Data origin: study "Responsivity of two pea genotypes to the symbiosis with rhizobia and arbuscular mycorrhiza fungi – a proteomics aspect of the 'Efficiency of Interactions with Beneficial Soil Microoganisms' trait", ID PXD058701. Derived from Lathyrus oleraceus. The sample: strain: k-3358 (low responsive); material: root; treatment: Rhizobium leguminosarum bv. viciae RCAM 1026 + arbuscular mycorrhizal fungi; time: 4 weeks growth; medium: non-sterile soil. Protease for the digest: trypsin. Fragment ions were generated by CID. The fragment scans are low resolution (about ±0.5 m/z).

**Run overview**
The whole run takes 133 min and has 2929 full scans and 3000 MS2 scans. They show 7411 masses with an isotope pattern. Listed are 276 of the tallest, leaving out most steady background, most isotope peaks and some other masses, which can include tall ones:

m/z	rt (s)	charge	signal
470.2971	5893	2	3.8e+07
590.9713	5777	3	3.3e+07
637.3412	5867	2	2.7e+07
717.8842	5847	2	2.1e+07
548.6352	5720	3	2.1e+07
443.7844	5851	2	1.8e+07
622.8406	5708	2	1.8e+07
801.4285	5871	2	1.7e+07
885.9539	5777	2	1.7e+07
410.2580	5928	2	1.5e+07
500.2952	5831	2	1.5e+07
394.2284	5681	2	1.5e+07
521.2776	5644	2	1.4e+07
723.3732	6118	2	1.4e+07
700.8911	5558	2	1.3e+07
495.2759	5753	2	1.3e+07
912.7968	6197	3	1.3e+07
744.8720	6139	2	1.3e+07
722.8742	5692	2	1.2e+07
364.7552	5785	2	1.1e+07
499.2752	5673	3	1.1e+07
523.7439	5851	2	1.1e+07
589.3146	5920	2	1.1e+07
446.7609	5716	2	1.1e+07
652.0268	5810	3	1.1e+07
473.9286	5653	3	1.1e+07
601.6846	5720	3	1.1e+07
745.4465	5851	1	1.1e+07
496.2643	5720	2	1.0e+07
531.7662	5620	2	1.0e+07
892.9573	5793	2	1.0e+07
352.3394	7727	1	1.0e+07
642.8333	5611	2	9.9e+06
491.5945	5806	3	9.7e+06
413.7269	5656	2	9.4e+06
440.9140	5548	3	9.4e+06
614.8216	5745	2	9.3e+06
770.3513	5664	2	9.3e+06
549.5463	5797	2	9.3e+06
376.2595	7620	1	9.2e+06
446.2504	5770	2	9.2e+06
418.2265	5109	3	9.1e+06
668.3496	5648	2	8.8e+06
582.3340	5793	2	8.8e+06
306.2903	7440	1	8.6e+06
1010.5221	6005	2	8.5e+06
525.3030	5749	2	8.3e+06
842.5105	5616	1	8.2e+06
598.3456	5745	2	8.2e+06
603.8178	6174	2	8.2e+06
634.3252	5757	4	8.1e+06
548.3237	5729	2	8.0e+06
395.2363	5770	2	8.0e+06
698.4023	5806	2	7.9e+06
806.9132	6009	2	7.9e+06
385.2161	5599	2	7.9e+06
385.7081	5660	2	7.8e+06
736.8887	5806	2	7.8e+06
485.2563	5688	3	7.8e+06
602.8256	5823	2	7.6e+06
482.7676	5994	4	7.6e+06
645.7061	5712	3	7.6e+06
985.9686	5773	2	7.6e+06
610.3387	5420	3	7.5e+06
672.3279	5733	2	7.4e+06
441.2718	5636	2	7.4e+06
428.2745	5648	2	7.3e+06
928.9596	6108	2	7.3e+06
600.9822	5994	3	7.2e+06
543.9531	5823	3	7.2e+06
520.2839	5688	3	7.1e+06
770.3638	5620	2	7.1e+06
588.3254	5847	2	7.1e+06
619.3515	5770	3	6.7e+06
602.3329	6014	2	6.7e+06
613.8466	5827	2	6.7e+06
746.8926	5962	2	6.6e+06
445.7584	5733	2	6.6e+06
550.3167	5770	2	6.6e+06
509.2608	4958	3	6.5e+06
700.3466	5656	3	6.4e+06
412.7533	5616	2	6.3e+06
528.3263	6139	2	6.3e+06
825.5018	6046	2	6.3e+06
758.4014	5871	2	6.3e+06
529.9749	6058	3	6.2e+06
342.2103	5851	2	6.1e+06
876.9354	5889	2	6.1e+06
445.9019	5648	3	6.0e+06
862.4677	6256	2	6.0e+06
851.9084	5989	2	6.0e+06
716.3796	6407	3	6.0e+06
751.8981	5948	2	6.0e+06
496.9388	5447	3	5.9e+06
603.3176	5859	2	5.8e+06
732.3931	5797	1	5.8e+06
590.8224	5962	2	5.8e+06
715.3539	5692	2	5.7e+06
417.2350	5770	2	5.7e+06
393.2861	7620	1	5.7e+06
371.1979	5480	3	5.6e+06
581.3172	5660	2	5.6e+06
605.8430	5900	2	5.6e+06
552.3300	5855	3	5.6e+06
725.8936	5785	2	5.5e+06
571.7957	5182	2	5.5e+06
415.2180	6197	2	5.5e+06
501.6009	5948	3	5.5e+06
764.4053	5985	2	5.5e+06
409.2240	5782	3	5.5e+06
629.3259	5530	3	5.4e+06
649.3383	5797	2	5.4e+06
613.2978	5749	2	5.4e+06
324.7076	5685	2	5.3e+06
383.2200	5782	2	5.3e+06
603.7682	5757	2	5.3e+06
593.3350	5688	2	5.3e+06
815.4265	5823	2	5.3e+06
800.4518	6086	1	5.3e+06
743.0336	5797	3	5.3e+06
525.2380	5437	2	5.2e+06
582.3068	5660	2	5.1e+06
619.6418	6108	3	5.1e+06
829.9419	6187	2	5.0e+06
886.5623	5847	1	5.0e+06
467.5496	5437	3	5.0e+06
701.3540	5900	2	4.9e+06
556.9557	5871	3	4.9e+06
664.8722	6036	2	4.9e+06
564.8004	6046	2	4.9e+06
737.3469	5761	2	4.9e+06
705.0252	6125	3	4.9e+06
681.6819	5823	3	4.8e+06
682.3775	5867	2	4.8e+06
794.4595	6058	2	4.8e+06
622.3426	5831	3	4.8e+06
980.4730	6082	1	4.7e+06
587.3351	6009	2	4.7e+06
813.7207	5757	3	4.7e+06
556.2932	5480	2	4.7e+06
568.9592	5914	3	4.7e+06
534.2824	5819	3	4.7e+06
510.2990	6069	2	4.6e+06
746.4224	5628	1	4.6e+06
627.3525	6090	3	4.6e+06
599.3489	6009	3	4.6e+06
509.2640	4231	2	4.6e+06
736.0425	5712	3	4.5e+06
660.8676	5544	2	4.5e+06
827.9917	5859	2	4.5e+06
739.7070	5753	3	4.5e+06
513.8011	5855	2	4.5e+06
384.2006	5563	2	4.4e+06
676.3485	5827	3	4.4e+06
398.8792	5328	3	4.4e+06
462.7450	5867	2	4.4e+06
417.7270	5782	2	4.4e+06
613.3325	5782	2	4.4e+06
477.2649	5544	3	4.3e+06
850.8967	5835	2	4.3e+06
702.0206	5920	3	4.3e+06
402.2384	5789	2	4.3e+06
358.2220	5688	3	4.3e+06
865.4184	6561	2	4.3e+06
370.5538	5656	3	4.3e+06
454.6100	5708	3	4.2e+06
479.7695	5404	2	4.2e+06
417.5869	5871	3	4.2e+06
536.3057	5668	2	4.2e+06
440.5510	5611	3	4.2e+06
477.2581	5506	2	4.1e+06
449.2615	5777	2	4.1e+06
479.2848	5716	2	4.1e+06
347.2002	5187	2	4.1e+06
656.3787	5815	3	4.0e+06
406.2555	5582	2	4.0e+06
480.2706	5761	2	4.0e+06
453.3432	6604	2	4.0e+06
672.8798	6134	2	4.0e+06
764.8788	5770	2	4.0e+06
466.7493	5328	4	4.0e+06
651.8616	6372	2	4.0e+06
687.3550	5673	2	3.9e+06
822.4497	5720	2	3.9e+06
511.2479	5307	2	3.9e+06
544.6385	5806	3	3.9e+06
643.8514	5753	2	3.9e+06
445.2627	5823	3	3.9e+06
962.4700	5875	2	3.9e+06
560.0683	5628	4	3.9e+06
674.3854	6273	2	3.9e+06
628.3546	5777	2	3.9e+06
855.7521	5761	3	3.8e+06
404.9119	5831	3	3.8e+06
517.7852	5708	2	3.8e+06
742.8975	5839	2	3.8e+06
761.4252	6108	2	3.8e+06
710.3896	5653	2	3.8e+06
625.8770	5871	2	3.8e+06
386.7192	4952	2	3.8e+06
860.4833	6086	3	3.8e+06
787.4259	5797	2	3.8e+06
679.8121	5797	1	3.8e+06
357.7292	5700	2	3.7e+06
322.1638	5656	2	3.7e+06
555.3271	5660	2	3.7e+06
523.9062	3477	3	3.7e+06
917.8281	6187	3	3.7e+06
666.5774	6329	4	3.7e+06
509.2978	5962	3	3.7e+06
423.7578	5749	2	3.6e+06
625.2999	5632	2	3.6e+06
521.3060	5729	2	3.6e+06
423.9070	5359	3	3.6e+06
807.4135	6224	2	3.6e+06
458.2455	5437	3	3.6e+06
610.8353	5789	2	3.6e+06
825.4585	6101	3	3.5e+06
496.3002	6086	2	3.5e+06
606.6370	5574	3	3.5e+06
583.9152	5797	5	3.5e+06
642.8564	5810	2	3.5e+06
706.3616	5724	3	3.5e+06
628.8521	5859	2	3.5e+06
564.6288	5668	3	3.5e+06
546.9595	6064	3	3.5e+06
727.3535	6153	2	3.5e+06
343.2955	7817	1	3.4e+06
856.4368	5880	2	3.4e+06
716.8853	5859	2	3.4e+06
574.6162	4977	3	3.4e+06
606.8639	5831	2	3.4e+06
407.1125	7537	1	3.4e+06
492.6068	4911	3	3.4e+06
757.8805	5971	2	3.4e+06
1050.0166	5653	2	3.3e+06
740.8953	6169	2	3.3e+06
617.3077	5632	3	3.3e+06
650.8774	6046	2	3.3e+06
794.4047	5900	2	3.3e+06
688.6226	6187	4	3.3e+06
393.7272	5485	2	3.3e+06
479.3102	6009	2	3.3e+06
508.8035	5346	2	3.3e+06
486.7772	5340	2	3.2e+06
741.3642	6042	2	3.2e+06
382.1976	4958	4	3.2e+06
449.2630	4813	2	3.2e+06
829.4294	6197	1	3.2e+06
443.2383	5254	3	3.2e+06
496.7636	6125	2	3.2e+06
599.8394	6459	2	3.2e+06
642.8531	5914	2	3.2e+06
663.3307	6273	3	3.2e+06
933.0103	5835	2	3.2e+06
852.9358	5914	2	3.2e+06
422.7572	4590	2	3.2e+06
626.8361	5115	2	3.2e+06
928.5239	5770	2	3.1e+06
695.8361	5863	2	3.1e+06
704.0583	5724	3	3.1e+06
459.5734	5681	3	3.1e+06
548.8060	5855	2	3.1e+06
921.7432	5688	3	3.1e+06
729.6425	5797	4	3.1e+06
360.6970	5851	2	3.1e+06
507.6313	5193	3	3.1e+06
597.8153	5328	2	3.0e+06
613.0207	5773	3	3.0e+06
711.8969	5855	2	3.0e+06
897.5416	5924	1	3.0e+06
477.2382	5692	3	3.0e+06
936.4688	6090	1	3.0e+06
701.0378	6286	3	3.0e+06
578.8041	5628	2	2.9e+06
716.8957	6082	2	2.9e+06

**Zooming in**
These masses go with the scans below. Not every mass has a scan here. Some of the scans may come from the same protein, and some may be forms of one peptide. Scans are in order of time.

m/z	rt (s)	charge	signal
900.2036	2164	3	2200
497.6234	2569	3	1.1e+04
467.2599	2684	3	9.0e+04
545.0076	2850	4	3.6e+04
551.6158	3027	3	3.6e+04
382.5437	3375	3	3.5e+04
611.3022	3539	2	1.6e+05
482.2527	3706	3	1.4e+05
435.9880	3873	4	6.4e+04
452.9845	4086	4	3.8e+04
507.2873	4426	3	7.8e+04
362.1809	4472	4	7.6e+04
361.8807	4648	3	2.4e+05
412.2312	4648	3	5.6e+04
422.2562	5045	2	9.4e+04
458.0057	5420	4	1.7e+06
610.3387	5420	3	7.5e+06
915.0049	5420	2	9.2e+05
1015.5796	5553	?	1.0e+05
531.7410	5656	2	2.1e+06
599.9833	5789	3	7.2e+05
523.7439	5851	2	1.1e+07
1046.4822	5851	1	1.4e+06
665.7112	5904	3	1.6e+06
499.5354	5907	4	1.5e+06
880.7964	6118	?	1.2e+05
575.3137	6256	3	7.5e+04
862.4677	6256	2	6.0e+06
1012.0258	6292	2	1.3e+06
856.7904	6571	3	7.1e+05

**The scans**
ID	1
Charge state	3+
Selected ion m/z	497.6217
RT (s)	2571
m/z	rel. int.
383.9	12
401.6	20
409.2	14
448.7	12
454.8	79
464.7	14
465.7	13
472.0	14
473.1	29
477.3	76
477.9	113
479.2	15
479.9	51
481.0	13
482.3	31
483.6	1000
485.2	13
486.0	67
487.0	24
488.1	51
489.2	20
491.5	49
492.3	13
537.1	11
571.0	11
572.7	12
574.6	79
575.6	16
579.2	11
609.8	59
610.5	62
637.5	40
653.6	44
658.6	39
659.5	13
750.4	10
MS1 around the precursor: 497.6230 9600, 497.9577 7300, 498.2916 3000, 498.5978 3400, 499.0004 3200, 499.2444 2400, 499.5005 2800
Ranked matches: unidentified

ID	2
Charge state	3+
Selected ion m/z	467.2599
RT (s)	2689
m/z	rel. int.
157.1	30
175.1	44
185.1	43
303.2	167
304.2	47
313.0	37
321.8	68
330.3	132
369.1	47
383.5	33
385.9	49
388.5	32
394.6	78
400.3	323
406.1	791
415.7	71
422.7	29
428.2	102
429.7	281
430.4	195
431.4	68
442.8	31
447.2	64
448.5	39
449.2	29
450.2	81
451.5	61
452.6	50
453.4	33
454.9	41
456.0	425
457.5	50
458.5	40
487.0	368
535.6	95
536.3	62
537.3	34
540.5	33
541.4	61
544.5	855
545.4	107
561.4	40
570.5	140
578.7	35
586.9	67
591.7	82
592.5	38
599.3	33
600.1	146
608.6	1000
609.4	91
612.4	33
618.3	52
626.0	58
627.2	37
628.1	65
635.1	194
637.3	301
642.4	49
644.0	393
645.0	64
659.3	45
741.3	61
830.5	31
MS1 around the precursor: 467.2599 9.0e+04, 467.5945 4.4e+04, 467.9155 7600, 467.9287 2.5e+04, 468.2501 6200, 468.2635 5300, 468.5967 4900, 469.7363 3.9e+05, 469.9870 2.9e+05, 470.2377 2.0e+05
Ranked matches:
#1 LAKDLAENNKGAR: 99%
Source protein: Chalcone synthase 5 (CHS5, O23884) (or a close relative)
Matched peaks:
- y1, 175.1
- b2, 185.1
- y3, 303.2
- y6 2+, 330.3
- y11 3+, 406.1
- b4 or b8 2+, 428.2
- y12 3+, 429.7
- y9 2+, 487.0
- b5, 541.4
- y10 2+, 544.5
- y11 2+, 608.6
- b6, 612.4
- y12-H2O 2+, 635.1
- y12 2+, 644.0
- y6, 659.3

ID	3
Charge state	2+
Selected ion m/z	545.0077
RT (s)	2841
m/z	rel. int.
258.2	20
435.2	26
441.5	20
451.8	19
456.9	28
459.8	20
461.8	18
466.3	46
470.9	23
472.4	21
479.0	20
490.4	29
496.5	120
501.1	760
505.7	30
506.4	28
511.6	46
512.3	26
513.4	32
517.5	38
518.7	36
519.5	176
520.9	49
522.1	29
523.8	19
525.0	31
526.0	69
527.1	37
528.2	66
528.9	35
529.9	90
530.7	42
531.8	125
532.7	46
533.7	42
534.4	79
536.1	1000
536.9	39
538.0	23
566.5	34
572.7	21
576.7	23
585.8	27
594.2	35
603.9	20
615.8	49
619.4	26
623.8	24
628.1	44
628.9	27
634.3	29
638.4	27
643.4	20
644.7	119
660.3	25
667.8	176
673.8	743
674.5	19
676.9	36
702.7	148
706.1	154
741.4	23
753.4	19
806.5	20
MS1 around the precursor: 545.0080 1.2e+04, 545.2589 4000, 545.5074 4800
Ranked matches: no confident match

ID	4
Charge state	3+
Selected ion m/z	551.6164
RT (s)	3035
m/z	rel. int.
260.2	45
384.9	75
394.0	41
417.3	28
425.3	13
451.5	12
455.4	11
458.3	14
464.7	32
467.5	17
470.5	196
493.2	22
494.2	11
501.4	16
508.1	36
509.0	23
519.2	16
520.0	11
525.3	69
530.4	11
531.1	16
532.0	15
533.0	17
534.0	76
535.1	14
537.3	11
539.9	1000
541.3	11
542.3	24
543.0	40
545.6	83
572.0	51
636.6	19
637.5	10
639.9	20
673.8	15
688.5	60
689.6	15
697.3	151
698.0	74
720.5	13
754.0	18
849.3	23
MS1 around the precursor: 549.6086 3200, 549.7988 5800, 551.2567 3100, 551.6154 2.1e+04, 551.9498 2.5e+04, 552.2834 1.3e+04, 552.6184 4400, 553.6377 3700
Ranked matches:
#1 EDHEKIDQIKQNR: 90%
Source protein: NADP-dependent oxidoreductase domain-containing protein (KIW84_020077, A0A9D4Y8Q0)
Matched peaks:
- y6 2+, 394.0
- y3, 417.3
- y11 3+, 470.5
- b4-H2O, 493.2
- y8 2+, 508.1
- y9 2+, 572.0
- b7-H2O, 849.3

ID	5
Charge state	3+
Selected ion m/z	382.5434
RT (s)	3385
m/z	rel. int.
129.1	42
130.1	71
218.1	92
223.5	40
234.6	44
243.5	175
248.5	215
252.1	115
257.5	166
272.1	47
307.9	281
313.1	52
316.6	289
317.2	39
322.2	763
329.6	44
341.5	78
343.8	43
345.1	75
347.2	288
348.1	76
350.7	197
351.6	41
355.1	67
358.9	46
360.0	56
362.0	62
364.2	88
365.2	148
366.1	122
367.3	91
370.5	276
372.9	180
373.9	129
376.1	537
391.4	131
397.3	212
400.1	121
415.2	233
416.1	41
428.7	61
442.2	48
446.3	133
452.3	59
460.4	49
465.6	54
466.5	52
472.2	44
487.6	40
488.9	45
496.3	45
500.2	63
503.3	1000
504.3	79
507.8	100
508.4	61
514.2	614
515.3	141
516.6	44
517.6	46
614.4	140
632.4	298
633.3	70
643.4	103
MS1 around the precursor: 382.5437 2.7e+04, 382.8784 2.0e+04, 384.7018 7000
Ranked matches:
#1 KGAASVEGVEAK: 99%
Source protein: NAD(P)H dehydrogenase (quinone) (KIW84_072770, A0A9D4VPG2)
Matched peaks:
- y1-NH3, 130.1
- y2, 218.1
- y5 2+, 252.1
- b6 2+, 257.5
- y6 2+, 316.6
- b7 2+, 322.2
- y3, 347.2
- b8 2+, 350.7
- b9-H2O 2+, 391.4
- b5-H2O, 397.3
- b5, 415.2
- b5 M+1, 416.1
- y4, 446.3
- b6-H2O, 496.3
- y5, 503.3
- y5 M+1, 504.3
- b6, 514.2
- b6 M+1, 515.3
- y6, 632.4
- y6 M+1, 633.3
- b7, 643.4

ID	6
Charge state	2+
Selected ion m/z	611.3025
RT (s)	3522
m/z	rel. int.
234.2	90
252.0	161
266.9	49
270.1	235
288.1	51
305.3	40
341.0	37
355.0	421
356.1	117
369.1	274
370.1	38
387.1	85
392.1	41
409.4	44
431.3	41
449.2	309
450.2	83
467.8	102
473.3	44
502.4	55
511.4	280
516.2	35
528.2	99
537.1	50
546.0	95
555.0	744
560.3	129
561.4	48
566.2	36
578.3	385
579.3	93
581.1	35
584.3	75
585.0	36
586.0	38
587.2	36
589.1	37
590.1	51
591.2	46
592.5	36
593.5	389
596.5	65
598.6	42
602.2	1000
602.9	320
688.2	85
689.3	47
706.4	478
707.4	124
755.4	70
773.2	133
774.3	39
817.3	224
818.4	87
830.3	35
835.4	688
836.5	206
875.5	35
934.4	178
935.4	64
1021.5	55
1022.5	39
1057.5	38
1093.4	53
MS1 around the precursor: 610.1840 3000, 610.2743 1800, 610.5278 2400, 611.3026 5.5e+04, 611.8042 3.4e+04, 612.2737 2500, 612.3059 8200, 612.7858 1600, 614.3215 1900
Ranked matches:
#1 (ac)-ASSVEKEGSASK: 99%
Source protein: MBD domain-containing protein (KIW84_041313, A0A9D4X7X2)
Matched peaks:
- y2, 234.2
- b3-H2O, 270.1
- y3, 305.3
- b4-H2O, 369.1
- b4, 387.1
- y4, 392.1
- y5-H2O, 431.3
- y5, 449.2
- y5 M+1, 450.2
- y9 2+, 467.8
- y10 2+, 511.4
- b5, 516.2
- y11-H2O 2+, 546.0
- y11 2+, 555.0
- y6-H2O, 560.3
- y6-H2O M+1, 561.4
- y6, 578.3
- y6 M+1, 579.3
- p-H2O 2+, 602.2
- y7, 706.4
- y7 M+1, 707.4
- b7-H2O, 755.4
- b7, 773.2
- b7 M+1, 774.3
- y8-H2O, 817.3
- y8-H2O M+1, 818.4
- b8, 830.3
- y8, 835.4
- y8 M+1, 836.5
- y9, 934.4
- y9 M+1, 935.4
- y10, 1021.5
- y10 M+1, 1022.5
- b11-H2O, 1057.5

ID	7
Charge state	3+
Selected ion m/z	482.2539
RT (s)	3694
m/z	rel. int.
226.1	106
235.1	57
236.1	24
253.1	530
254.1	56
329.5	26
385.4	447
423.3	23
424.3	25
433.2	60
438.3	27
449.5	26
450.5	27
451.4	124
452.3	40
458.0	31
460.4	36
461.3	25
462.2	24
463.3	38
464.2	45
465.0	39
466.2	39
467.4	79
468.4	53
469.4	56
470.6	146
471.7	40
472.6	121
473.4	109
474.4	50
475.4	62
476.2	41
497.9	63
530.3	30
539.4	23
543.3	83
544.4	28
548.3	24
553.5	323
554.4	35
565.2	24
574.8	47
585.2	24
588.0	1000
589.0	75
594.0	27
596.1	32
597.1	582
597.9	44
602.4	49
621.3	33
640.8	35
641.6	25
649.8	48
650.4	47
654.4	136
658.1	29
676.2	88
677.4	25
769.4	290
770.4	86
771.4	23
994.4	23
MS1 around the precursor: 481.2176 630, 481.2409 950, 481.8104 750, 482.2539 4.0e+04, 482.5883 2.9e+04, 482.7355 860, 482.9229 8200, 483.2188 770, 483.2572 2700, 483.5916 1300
Ranked matches:
#1 HDPTPKPEAPVEK: 99%
Source protein: 60S ribosomal protein L6 (KIW84_052090, A0A9D4WR70)
Matched peaks:
- b4 2+ or b6 3+, 226.1
- b2-H2O, 235.1
- b2, 253.1
- y7 2+, 385.4
- b4-H2O, 433.2
- y8 2+, 449.5
- b4, 451.4
- b4 M+1, 452.3
- y4, 472.6
- y9 2+, 497.9
- y5, 543.3
- y5 M+1, 544.4
- y11-H2O 2+, 588.0
- y11 2+, 597.1
- y12 2+, 654.4
- b6, 676.2
- b6 M+1, 677.4
- y7, 769.4
- y7 M+1, 770.4
- y9, 994.4

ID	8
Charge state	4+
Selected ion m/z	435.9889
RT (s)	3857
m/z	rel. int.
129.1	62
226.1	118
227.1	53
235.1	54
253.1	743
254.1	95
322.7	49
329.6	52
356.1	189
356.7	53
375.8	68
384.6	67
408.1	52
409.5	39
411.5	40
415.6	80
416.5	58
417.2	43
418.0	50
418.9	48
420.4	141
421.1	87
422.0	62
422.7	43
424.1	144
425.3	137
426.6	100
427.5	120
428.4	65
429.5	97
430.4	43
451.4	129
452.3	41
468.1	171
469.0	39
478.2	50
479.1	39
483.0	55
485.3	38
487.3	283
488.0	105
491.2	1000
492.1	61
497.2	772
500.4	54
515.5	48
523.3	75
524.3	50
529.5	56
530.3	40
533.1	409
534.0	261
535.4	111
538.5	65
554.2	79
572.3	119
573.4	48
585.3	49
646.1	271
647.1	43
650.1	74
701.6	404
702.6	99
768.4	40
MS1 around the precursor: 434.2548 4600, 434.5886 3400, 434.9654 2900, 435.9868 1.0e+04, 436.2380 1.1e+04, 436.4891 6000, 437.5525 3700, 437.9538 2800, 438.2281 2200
Against scan 7, the neutral mass is about 296.19 Da heavier. Shared peaks include that scan's b2 and b4. Moved by the same mass, divided by the ion's charge: scan 7's y4 to 768.4 (y7 here), y7 2+ to 533.1 (y10 2+ here), y9 2+ to 646.1 (y12 2+ here).
Ranked matches:
#1 HDPTPKPEAPVEKAPK: 99%
Source protein: 60S ribosomal protein L6 (KIW84_052090, A0A9D4WR70)
Matched peaks:
- b4 2+ or y2-H2O, 226.1
- b2-H2O, 235.1
- b2, 253.1
- y10 3+, 356.1
- y8 2+, 420.4
- b4, 451.4
- b4 M+1, 452.3
- b9 2+, 487.3
- y14 3+, 497.2
- y10 2+, 533.1
- y5, 572.3
- y5 M+1, 573.4
- y12 2+, 646.1
- y7, 768.4

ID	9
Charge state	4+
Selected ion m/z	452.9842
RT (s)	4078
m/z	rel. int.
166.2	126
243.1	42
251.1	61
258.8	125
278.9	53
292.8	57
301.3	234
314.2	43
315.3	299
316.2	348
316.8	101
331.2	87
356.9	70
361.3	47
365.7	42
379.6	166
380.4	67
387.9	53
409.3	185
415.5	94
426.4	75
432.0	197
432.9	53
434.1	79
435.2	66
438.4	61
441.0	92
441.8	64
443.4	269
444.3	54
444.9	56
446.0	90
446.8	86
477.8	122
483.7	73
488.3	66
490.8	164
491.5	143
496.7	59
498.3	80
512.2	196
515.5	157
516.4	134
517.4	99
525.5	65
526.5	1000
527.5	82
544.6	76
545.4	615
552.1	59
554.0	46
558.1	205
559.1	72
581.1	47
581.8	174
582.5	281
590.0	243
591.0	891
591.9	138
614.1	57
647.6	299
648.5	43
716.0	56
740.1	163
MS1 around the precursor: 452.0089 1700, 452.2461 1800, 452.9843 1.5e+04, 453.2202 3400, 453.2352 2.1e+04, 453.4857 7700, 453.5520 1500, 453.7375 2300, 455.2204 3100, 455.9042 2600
Ranked matches:
#1 HKIHIEAYGEGNERR: 99%
Source protein: Glutamine synthetase (KIW84_014983, A0A9D5BP31)
Matched peaks:
- y2 2+, 166.2
- b4 2+, 258.8
- b5 2+, 315.3
- y5 2+, 316.2
- y2, 331.2
- y7 2+, 409.3
- b7 2+, 415.5
- y11 3+, 432.0
- y12 3+, 477.8
- y8 2+, 490.8
- b4-H2O, 498.3
- y13 3+, 515.5
- b9 2+, 525.5
- y9 2+, 526.5
- y14 3+, 558.1
- b10 2+, 590.0
- y10 2+, 591.0
- y11 2+, 647.6
- y12 2+, 716.0
- b13 2+, 740.1

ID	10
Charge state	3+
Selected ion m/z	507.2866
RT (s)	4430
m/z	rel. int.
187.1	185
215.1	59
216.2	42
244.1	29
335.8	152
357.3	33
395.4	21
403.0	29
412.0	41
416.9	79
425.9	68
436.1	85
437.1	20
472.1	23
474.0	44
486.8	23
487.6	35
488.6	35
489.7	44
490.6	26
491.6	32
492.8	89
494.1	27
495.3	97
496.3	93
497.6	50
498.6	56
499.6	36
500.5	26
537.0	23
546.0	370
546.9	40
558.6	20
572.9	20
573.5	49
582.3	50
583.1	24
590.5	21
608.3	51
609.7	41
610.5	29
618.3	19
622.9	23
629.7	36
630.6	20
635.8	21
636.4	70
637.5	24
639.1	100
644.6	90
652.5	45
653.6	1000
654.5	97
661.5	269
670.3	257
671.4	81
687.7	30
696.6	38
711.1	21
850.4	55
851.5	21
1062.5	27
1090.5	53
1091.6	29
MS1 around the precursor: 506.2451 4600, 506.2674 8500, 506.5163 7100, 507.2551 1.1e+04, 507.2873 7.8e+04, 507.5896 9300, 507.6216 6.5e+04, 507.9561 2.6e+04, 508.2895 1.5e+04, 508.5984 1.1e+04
Ranked matches:
#1 TISKPVSHPSELPK: 99%
Source protein: Glutamine synthetase (KIW84_014983, A0A9D5BP31)
Matched peaks:
- a2, 187.1
- b2, 215.1
- y2, 244.1
- y6 2+, 335.8
- y12 3+, 436.1
- y10 2+, 546.0
- b11 2+, 582.3
- b6-H2O, 608.3
- y11 2+, 609.7
- b12 2+, 639.1
- y12-H2O 2+, 644.6
- y12 2+, 653.6
- y6, 670.3
- y6 M+1, 671.4
- b8, 850.4
- b8 M+1, 851.5
- y10, 1090.5
- y10 M+1, 1091.6

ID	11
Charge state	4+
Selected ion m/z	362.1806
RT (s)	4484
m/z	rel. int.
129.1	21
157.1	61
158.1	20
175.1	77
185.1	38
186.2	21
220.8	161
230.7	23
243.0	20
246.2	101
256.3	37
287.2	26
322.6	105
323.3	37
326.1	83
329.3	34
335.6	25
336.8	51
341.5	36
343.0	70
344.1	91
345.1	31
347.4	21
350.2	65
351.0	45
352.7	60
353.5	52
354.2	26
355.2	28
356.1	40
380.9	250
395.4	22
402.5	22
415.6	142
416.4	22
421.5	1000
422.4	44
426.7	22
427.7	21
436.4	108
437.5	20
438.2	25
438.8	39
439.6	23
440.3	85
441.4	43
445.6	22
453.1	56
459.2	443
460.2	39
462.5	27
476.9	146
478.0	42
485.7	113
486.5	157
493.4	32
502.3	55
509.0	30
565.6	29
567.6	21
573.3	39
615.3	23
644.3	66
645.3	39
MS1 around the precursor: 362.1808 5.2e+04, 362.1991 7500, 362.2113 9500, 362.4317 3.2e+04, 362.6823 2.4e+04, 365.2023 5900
Ranked matches:
#1 ALKEEDYHVDAR: 98%
Source protein: Puromycin-sensitive aminopeptidase (KIW84_070865, A0A9D4ZV57)
Matched peaks:
- y1, 175.1
- b2, 185.1
- y2, 246.2
- b6 2+ or y3-NH3, 344.1
- y6 2+, 380.9
- y10 3+, 421.5
- y11 3+, 459.2

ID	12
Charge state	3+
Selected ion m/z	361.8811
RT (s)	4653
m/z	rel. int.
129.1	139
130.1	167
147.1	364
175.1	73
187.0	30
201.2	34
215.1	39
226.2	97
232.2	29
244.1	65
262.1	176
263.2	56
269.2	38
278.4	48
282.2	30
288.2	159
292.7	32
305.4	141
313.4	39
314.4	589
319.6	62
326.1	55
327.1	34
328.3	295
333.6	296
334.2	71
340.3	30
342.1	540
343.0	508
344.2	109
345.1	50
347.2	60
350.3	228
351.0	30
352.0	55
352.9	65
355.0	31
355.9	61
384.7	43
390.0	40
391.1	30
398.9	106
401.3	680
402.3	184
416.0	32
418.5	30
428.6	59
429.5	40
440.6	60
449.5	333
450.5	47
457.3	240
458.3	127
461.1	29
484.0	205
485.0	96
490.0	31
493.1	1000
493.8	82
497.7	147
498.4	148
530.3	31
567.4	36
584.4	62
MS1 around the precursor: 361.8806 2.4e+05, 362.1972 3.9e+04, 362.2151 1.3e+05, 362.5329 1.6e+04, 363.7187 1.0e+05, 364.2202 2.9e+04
Ranked matches:
#1 VSRNPELIR: 99%
Source protein: 60S ribosomal protein L6 (KIW84_052090, A0A9D4WR70)
Matched peaks:
- y1, 175.1
- b2, 187.0
- y2, 288.2
- y5 2+, 314.4
- b6 2+, 342.1
- b7 2+, 398.9
- y3, 401.3
- y3 M+1, 402.3
- y7 2+, 449.5
- b4, 457.3
- y8 2+, 493.1
- y4, 530.3

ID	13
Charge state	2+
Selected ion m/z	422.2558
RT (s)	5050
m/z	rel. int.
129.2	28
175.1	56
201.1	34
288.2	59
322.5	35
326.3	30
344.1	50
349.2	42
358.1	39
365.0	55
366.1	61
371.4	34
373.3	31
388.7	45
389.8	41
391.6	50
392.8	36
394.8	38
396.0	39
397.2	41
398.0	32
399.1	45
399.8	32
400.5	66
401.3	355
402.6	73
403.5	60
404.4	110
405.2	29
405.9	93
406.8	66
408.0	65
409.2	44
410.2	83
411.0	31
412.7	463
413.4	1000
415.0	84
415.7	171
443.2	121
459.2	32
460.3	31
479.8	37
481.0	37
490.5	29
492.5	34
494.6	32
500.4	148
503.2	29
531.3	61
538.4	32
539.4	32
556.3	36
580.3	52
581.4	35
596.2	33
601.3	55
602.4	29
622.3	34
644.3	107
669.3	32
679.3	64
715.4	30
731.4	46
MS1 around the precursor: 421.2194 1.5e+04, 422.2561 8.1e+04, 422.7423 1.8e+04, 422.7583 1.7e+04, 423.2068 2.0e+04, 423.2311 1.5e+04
Ranked matches:
#1 AGNTVIIR: 99%
Source protein: Single-stranded DNA binding protein Ssb-like OB fold domain-containing protein (KIW84_015411, A0A9D5H0C7)
Matched peaks:
- y1, 175.1
- y2, 288.2
- b4, 344.1
- y3, 401.3
- p-H2O 2+, 413.4
- b5, 443.2
- y4, 500.4
- b6, 556.3
- y5, 601.3
- y5 M+1, 602.4
- b7, 669.3
- y6, 715.4

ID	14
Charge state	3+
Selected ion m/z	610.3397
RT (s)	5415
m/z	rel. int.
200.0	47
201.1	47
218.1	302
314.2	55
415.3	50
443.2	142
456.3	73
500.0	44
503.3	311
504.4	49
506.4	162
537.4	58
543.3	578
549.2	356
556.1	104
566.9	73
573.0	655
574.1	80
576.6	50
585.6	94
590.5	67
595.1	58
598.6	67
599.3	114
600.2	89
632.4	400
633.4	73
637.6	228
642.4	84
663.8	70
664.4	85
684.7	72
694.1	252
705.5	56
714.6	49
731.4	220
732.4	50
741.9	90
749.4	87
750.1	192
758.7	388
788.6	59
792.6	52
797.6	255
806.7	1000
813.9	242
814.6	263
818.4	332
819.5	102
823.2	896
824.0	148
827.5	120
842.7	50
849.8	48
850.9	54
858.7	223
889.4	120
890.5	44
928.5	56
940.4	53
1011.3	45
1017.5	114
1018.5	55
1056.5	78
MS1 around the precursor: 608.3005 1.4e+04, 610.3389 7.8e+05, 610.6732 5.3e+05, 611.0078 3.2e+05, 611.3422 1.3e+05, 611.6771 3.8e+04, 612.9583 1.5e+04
Compared with scan 5, this peptide measures about 683.39 Da heavier. Shared peaks include scan 5's y2, y5 and y6. Shifted by that mass, divided by the ion's charge: that scan's b6 2+ to 599.3 (b12 2+ here), b7 2+ to 663.8 (b13 2+ here).
Ranked matches:
#1 LAEEIKKGAASVEGVEAK: 99%
Source protein: NAD(P)H dehydrogenase (quinone) (KIW84_072770, A0A9D4VPG2)
Matched peaks:
- y2, 218.1
- b3, 314.2
- a4, 415.3
- b4, 443.2
- y5, 503.3
- y5 M+1, 504.4
- b10 2+, 506.4
- y16 3+, 549.2
- y17 3+, 573.0
- b12 2+, 599.3
- y6, 632.4
- y6 M+1, 633.4
- y13 2+, 637.6
- b13 2+, 663.8
- y14 2+, 694.1
- y7, 731.4
- y7 M+1, 732.4
- b15 2+, 741.9
- y15 2+, 758.7
- b16-H2O 2+, 797.6
- b16 2+, 806.7
- y8, 818.4
- y8 M+1, 819.5
- y16 2+, 823.2
- y17 2+, 858.7
- y9, 889.4
- y9 M+1, 890.5
- b9, 940.4
- y11, 1017.5
- y11 M+1, 1018.5

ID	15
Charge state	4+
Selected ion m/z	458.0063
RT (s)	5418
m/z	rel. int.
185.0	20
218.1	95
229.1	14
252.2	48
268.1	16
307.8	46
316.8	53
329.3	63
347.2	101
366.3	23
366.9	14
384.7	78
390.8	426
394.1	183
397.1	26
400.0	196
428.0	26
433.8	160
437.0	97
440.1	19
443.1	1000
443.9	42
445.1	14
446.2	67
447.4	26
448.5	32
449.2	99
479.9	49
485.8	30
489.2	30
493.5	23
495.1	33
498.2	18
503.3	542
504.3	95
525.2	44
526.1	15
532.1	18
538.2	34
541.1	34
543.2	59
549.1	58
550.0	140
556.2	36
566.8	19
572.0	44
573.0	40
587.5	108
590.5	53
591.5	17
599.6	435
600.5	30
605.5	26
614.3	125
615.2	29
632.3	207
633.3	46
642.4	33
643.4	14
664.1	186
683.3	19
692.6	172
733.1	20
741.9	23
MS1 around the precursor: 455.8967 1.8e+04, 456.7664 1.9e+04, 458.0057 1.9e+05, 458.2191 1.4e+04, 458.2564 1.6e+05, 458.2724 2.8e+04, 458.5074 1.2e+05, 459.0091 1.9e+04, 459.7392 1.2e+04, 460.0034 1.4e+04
Same neutral mass as scan 14, in a different charge state and at about the same time. Shared peaks include scan 14's b12 2+, b13 2+, b15 2+, y2, y5 and y6.
Ranked matches:
#1 LAEEIKKGAASVEGVEAK: 99%
Source protein: NAD(P)H dehydrogenase (quinone) (KIW84_072770, A0A9D4VPG2)
Matched peaks:
- b2, 185.0
- y2, 218.1
- y3, 347.2
- b12 3+, 400.0
- b13 3+ or b4, 443.1
- y4, 446.2
- y4 M+1, 447.4
- y5, 503.3
- y5 M+1, 504.3
- b11 2+, 550.0
- b12 2+, 599.6
- y6-H2O, 614.3
- y6, 632.3
- y6 M+1, 633.3
- b13 2+, 664.1
- b14 2+, 692.6
- b15 2+, 741.9

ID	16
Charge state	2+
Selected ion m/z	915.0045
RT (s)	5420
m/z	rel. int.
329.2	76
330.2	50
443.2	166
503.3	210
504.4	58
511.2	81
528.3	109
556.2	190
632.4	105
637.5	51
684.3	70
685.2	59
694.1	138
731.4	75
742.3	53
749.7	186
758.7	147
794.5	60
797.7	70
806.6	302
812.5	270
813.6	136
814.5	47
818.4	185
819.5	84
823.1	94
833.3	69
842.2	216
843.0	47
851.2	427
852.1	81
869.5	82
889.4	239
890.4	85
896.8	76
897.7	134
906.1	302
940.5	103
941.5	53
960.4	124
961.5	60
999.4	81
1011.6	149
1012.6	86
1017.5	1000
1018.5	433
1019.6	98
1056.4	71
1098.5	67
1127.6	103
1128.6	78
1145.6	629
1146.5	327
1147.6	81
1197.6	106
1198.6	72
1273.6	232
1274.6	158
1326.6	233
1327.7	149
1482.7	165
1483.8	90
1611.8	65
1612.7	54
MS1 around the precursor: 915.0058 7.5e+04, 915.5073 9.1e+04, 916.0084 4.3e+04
Same neutral mass as scan 14, at another charge and at about the same time. The peaks in common include scan 14's y7, y8, y9, y11, y13 2+, y14 2+, y15 2+ and y16 2+.
Ranked matches:
#1 LAEEIKKGAASVEGVEAK: 99%
Source protein: NAD(P)H dehydrogenase (quinone) (KIW84_072770, A0A9D4VPG2)
Matched peaks:
- y3-H2O, 329.2
- b4, 443.2
- y5, 503.3
- y5 M+1, 504.4
- a5, 528.3
- b5, 556.2
- y6, 632.4
- y13 2+, 637.5
- b6, 684.3
- y14 2+, 694.1
- y7, 731.4
- y15 2+, 758.7
- b7-H2O, 794.5
- b16 2+, 806.6
- b7, 812.5
- b7 M+1, 813.6
- y8, 818.4
- y8 M+1, 819.5
- y16 2+, 823.1
- b8, 869.5
- y9, 889.4
- y9 M+1, 890.4
- p-H2O 2+, 906.1
- b9, 940.5
- b9 M+1, 941.5
- y10, 960.4
- y10 M+1, 961.5
- y11-H2O, 999.4
- b10, 1011.6
- b10 M+1, 1012.6
- y11, 1017.5
- y11 M+1, 1018.5
- b11, 1098.5
- y12-H2O, 1127.6
- y12, 1145.6
- y12 M+1, 1146.5
- b12, 1197.6
- b12 M+1, 1198.6
- y13, 1273.6
- y13 M+1, 1274.6
- b13, 1326.6
- b13 M+1, 1327.7
- b15, 1482.7
- b15 M+1, 1483.8
- b16, 1611.8
- b16 M+1, 1612.7

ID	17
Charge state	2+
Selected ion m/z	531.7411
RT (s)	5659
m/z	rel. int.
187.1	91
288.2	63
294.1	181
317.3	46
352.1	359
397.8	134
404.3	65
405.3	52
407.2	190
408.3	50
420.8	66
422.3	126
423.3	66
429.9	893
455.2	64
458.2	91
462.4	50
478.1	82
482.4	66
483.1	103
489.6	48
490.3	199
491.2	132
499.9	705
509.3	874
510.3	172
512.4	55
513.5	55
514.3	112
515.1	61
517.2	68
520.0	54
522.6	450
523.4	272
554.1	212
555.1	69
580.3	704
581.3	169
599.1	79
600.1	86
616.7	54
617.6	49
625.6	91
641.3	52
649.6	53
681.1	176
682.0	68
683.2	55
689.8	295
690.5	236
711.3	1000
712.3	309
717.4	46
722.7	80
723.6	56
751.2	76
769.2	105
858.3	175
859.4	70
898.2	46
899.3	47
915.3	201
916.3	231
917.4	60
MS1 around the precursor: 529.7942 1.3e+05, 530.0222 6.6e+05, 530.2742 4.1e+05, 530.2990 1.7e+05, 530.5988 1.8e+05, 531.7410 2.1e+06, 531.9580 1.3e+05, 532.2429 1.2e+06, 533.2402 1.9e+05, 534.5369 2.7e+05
Ranked matches:
#1 FGM(ox)MASQFK: 98%
Source protein: NAD(P)H dehydrogenase (quinone) (KIW84_072770, A0A9D4VPG2)
Matched peaks:
- b2-H2O, 187.1
- y2, 294.1
- b3, 352.1
- y3-H2O, 404.3
- y3, 422.3
- y7 2+, 429.9
- y8 2+, 458.2
- b4, 483.1
- y4, 509.3
- y4 M+1, 510.3
- p-H2O 2+, 522.6
- b5, 554.1
- b5 M+1, 555.1
- y5, 580.3
- y5 M+1, 581.3
- b6, 641.3
- y6, 711.3
- y6 M+1, 712.3
- b7-H2O, 751.2
- b7, 769.2
- y7, 858.3
- y7 M+1, 859.4
- b8-NH3, 899.3
- y8, 915.3
- b8, 916.3
- b8 M+1, 917.4

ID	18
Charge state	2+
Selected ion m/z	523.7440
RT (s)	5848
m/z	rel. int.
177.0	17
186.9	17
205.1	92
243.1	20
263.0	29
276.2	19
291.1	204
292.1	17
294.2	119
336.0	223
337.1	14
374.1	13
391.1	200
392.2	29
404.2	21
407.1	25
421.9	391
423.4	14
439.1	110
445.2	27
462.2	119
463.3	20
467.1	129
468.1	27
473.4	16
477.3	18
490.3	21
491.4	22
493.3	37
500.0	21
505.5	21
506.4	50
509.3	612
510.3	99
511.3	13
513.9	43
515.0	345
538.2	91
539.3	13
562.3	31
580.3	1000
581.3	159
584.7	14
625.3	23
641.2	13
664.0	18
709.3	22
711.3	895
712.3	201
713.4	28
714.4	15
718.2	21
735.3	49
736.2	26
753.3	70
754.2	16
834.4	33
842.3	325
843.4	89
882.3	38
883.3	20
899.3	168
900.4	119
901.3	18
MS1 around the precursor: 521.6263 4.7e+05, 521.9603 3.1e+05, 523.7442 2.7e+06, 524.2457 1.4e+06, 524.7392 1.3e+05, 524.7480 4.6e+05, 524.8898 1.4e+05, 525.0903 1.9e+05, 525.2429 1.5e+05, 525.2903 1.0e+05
Against scan 17, the neutral mass is about 15.99 Da lighter. Recurring here: that scan's y2, y4, y5 and y6. Moved by the same mass: scan 17's b3 to 336.0, b4 to 467.1, b5 to 538.2, b6 to 625.3, b7 to 753.3.
Ranked matches:
#1 FGMMASQFK: 99%
Source protein: NAD(P)H dehydrogenase (quinone) (KIW84_072770, A0A9D4VPG2)
Matched peaks:
- b2, 205.1
- y2, 294.2
- b3, 336.0
- y3-H2O, 404.2
- y7 2+, 421.9
- b4, 467.1
- b4 M+1, 468.1
- y4-H2O, 491.4
- y4, 509.3
- y4 M+1, 510.3
- p-H2O 2+, 515.0
- b5, 538.2
- b5 M+1, 539.3
- y5-H2O, 562.3
- y5, 580.3
- y5 M+1, 581.3
- b6, 625.3
- y6, 711.3
- y6 M+1, 712.3
- b7-H2O, 735.3
- b7, 753.3
- b7 M+1, 754.2
- y7, 842.3
- y7 M+1, 843.4
- y8, 899.3
- b8, 900.4
- b8 M+1, 901.3

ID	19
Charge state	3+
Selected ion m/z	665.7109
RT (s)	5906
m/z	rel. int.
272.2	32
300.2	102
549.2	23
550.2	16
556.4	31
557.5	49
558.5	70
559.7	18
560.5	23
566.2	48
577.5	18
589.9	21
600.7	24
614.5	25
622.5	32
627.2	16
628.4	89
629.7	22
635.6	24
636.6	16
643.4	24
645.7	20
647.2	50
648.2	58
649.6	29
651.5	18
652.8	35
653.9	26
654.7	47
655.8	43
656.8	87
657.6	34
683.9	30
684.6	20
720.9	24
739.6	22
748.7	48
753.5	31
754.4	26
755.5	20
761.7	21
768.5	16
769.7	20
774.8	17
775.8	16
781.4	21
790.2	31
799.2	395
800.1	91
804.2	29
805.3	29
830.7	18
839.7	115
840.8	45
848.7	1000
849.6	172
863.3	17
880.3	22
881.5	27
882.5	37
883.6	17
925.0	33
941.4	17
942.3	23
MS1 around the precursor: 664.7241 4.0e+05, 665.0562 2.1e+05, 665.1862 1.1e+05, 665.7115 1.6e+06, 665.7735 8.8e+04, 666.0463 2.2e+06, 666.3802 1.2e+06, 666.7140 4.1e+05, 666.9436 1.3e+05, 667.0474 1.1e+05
Ranked matches:
#1 LWVTENHPHLVLPALQK: 99%
Source protein: NADP-dependent oxidoreductase domain-containing protein (KIW84_020077, A0A9D4Y8Q0)
Matched peaks:
- a2, 272.2
- b2, 300.2
- y5, 556.4
- b10 2+, 614.5
- y16 3+, 628.4
- y12 2+, 683.9
- y14 2+, 799.2
- y15-H2O 2+, 839.7
- y15 2+, 848.7
- b7, 880.3
- y8, 881.5
- b16 2+, 925.0

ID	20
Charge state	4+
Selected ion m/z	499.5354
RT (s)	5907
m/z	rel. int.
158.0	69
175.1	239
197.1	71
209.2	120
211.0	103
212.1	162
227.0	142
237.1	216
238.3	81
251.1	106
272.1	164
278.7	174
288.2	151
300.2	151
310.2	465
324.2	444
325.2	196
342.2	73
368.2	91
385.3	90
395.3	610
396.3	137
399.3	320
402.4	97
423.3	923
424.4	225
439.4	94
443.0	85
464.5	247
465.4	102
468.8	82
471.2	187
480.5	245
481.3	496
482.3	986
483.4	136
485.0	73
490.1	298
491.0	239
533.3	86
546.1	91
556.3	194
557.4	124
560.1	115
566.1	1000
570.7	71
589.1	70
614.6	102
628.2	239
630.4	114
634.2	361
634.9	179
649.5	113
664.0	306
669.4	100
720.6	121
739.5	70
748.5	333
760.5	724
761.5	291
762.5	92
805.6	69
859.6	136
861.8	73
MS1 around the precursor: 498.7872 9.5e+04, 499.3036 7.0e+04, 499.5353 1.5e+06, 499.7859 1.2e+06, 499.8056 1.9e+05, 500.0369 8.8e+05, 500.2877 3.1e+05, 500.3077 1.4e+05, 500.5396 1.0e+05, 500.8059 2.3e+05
Same neutral mass as scan 19, at another charge and at about the same time. Shared peaks include that scan's b2, b10 2+ and y5.
Ranked matches:
#1 LWVTENHPHLVLPALQK: 99%
Source protein: NADP-dependent oxidoreductase domain-containing protein (KIW84_020077, A0A9D4Y8Q0)
Matched peaks:
- a2, 272.1
- y5 2+, 278.7
- b2, 300.2
- b3, 399.3
- b4-H2O, 482.3
- b4-H2O M+1, 483.4
- y5, 556.3
- y15 3+, 566.1
- b10 2+, 614.6
- b11 2+, 664.0
- y6, 669.4
- b12 2+, 720.6
- y13-H2O 2+, 739.5
- y13 2+, 748.5

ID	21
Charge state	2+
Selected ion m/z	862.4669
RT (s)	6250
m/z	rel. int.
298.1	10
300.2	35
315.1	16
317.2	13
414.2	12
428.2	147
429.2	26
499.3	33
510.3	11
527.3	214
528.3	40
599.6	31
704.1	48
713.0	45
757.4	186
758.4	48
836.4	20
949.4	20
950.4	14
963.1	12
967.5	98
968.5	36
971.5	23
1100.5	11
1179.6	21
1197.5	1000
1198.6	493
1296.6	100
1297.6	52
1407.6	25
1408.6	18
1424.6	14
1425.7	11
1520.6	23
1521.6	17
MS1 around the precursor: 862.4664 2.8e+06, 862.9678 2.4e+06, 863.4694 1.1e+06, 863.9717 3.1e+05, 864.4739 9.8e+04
Ranked matches:
#1 LWQVPETLPEDVLGK: 99%
Source protein: NAD(P)H dehydrogenase (quinone) (KIW84_072770, A0A9D4VPG2)
Matched peaks:
- y3, 317.2
- b3, 428.2
- b3 M+1, 429.2
- a4, 499.3
- b4-NH3, 510.3
- b4, 527.3
- b4 M+1, 528.3
- y11 2+, 599.6
- y13 2+, 713.0
- y7, 757.4
- y7 M+1, 758.4
- b7-H2O, 836.4
- b8-H2O, 949.4
- b8, 967.5
- b8 M+1, 968.5
- y9, 971.5
- y11-H2O, 1179.6
- y11, 1197.5
- y11 M+1, 1198.6
- y12, 1296.6
- y12 M+1, 1297.6

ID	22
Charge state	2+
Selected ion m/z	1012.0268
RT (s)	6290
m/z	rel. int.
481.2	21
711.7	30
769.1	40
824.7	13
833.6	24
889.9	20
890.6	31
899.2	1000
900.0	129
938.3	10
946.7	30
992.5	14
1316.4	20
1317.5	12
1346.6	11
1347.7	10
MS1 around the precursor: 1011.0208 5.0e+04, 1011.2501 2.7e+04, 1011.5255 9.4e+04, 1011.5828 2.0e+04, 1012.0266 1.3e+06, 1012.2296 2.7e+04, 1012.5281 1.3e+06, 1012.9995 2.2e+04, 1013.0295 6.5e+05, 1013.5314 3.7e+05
Ranked matches:
#1 LIPGPTKPSLNDLWDDEI: 90%
Source protein: NADP-dependent oxidoreductase domain-containing protein (KIW84_020077, A0A9D4Y8Q0)
Matched peaks:
- y16-H2O 2+, 889.9
- y16 2+, 899.2
- y11, 1316.4
- y11 M+1, 1317.5
- b13, 1346.6
- b13 M+1, 1347.7

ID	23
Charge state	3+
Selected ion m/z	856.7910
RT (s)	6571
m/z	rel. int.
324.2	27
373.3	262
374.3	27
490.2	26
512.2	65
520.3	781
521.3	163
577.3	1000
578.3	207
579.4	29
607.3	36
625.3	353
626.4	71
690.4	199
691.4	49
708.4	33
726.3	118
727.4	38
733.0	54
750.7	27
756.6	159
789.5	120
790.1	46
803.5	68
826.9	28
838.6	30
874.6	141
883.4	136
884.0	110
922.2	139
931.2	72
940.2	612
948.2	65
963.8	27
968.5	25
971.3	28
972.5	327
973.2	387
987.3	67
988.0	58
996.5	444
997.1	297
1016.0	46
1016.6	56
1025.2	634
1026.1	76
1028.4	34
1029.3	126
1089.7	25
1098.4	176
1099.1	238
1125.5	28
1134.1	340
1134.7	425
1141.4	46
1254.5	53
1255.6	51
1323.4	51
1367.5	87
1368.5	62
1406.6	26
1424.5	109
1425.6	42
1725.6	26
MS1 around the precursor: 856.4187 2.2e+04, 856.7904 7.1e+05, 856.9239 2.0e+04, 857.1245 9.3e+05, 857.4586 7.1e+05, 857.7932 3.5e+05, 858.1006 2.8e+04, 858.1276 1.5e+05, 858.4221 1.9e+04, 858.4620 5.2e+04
Ranked matches:
#1 SDVPIITPNELTEADGLLLGFPTR: 90%
Source protein: NAD(P)H dehydrogenase (quinone) (KIW84_072770, A0A9D4VPG2)
Matched peaks:
- y3, 373.3
- y3 M+1, 374.3
- b5, 512.2
- y4, 520.3
- y4 M+1, 521.3
- y5, 577.3
- y5 M+1, 578.3
- b6-H2O, 607.3
- b6, 625.3
- b6 M+1, 626.4
- y6, 690.4
- y6 M+1, 691.4
- b7-H2O, 708.4
- b7, 726.3
- b7 M+1, 727.4
- b15-H2O 2+, 789.5
- y7, 803.5
- b16 2+, 826.9
- b17-H2O 2+, 874.6
- b17 2+, 883.4
- y17 2+, 922.2
- b18-H2O 2+, 931.2
- b18 2+, 940.2
- y18 2+, 972.5
- b19 2+, 996.5
- b20-H2O 2+, 1016.0
- b20 2+, 1025.2
- y19 2+, 1029.3
- b21-H2O 2+, 1089.7
- b21 2+, 1098.4
- y21 2+, 1134.1

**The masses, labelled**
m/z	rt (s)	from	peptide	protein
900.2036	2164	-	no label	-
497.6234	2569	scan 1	no label	-
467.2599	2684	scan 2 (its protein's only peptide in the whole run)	LAKDLAENNKGAR	CHS5 (or a close relative) (rests on one peptide)
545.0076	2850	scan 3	no label	-
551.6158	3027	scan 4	EDHEKIDQIKQNR	NADP-dependent oxidoreductase domain-containing protein (A0A9D4Y8Q0)
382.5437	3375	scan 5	KGAASVEGVEAK	NAD(P)H dehydrogenase (quinone) (A0A9D4VPG2)
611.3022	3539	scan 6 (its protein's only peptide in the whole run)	(ac)-ASSVEKEGSASK	MBD domain-containing protein (A0A9D4X7X2) (rests on one peptide)
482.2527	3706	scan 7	HDPTPKPEAPVEK	60S ribosomal protein L6 (A0A9D4WR70)
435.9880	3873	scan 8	HDPTPKPEAPVEKAPK	60S ribosomal protein L6 (A0A9D4WR70)
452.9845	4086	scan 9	HKIHIEAYGEGNERR	Glutamine synthetase (A0A9D5BP31)
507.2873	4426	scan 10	TISKPVSHPSELPK	Glutamine synthetase (A0A9D5BP31)
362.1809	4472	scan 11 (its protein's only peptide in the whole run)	ALKEEDYHVDAR	Puromycin-sensitive aminopeptidase (A0A9D4ZV57) (rests on one peptide)
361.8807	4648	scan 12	VSRNPELIR	60S ribosomal protein L6 (A0A9D4WR70)
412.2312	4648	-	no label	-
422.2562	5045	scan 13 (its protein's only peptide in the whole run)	AGNTVIIR	Single-stranded DNA binding protein Ssb-like OB fold domain-containing protein (A0A9D5H0C7) (rests on one peptide)
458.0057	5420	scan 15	LAEEIKKGAASVEGVEAK	NAD(P)H dehydrogenase (quinone) (A0A9D4VPG2)
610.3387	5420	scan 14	LAEEIKKGAASVEGVEAK	NAD(P)H dehydrogenase (quinone) (A0A9D4VPG2)
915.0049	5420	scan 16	LAEEIKKGAASVEGVEAK	NAD(P)H dehydrogenase (quinone) (A0A9D4VPG2)
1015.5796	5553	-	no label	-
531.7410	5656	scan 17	FGM(ox)MASQFK	NAD(P)H dehydrogenase (quinone) (A0A9D4VPG2)
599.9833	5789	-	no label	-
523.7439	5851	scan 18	FGMMASQFK	NAD(P)H dehydrogenase (quinone) (A0A9D4VPG2)
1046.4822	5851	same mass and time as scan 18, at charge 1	FGMMASQFK	NAD(P)H dehydrogenase (quinone) (A0A9D4VPG2)
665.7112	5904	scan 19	LWVTENHPHLVLPALQK	NADP-dependent oxidoreductase domain-containing protein (A0A9D4Y8Q0)
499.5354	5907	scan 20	LWVTENHPHLVLPALQK	NADP-dependent oxidoreductase domain-containing protein (A0A9D4Y8Q0)
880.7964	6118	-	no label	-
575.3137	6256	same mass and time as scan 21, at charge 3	LWQVPETLPEDVLGK	NAD(P)H dehydrogenase (quinone) (A0A9D4VPG2)
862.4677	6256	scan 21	LWQVPETLPEDVLGK	NAD(P)H dehydrogenase (quinone) (A0A9D4VPG2)
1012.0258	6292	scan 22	LIPGPTKPSLNDLWDDEI	NADP-dependent oxidoreductase domain-containing protein (A0A9D4Y8Q0)
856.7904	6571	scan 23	SDVPIITPNELTEADGLLLGFPTR	NAD(P)H dehydrogenase (quinone) (A0A9D4VPG2)

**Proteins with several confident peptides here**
- Scans 4, 19, 20 and 22: 3 peptides of NADP-dependent oxidoreductase domain-containing protein (KIW84_020077, A0A9D4Y8Q0). These scans cover residues 88-104 and 284-314 of its 314 residues.
- Scans 5, 14, 15, 16, 17, 18, 21 and 23: 5 peptides of NAD(P)H dehydrogenase (quinone) (KIW84_072770, A0A9D4VPG2). These scans cover residues 20-52 and 59-91 of its 204 residues.
- Scans 7, 8 and 12: 3 peptides of 60S ribosomal protein L6 (KIW84_052090, A0A9D4WR70). These scans cover residues 18-26 and 56-71 of its 241 residues.
- Scans 9 and 10: 2 peptides of Glutamine synthetase (KIW84_014983, A0A9D5BP31). These scans cover residues 97-110 and 335-349 of its 430 residues.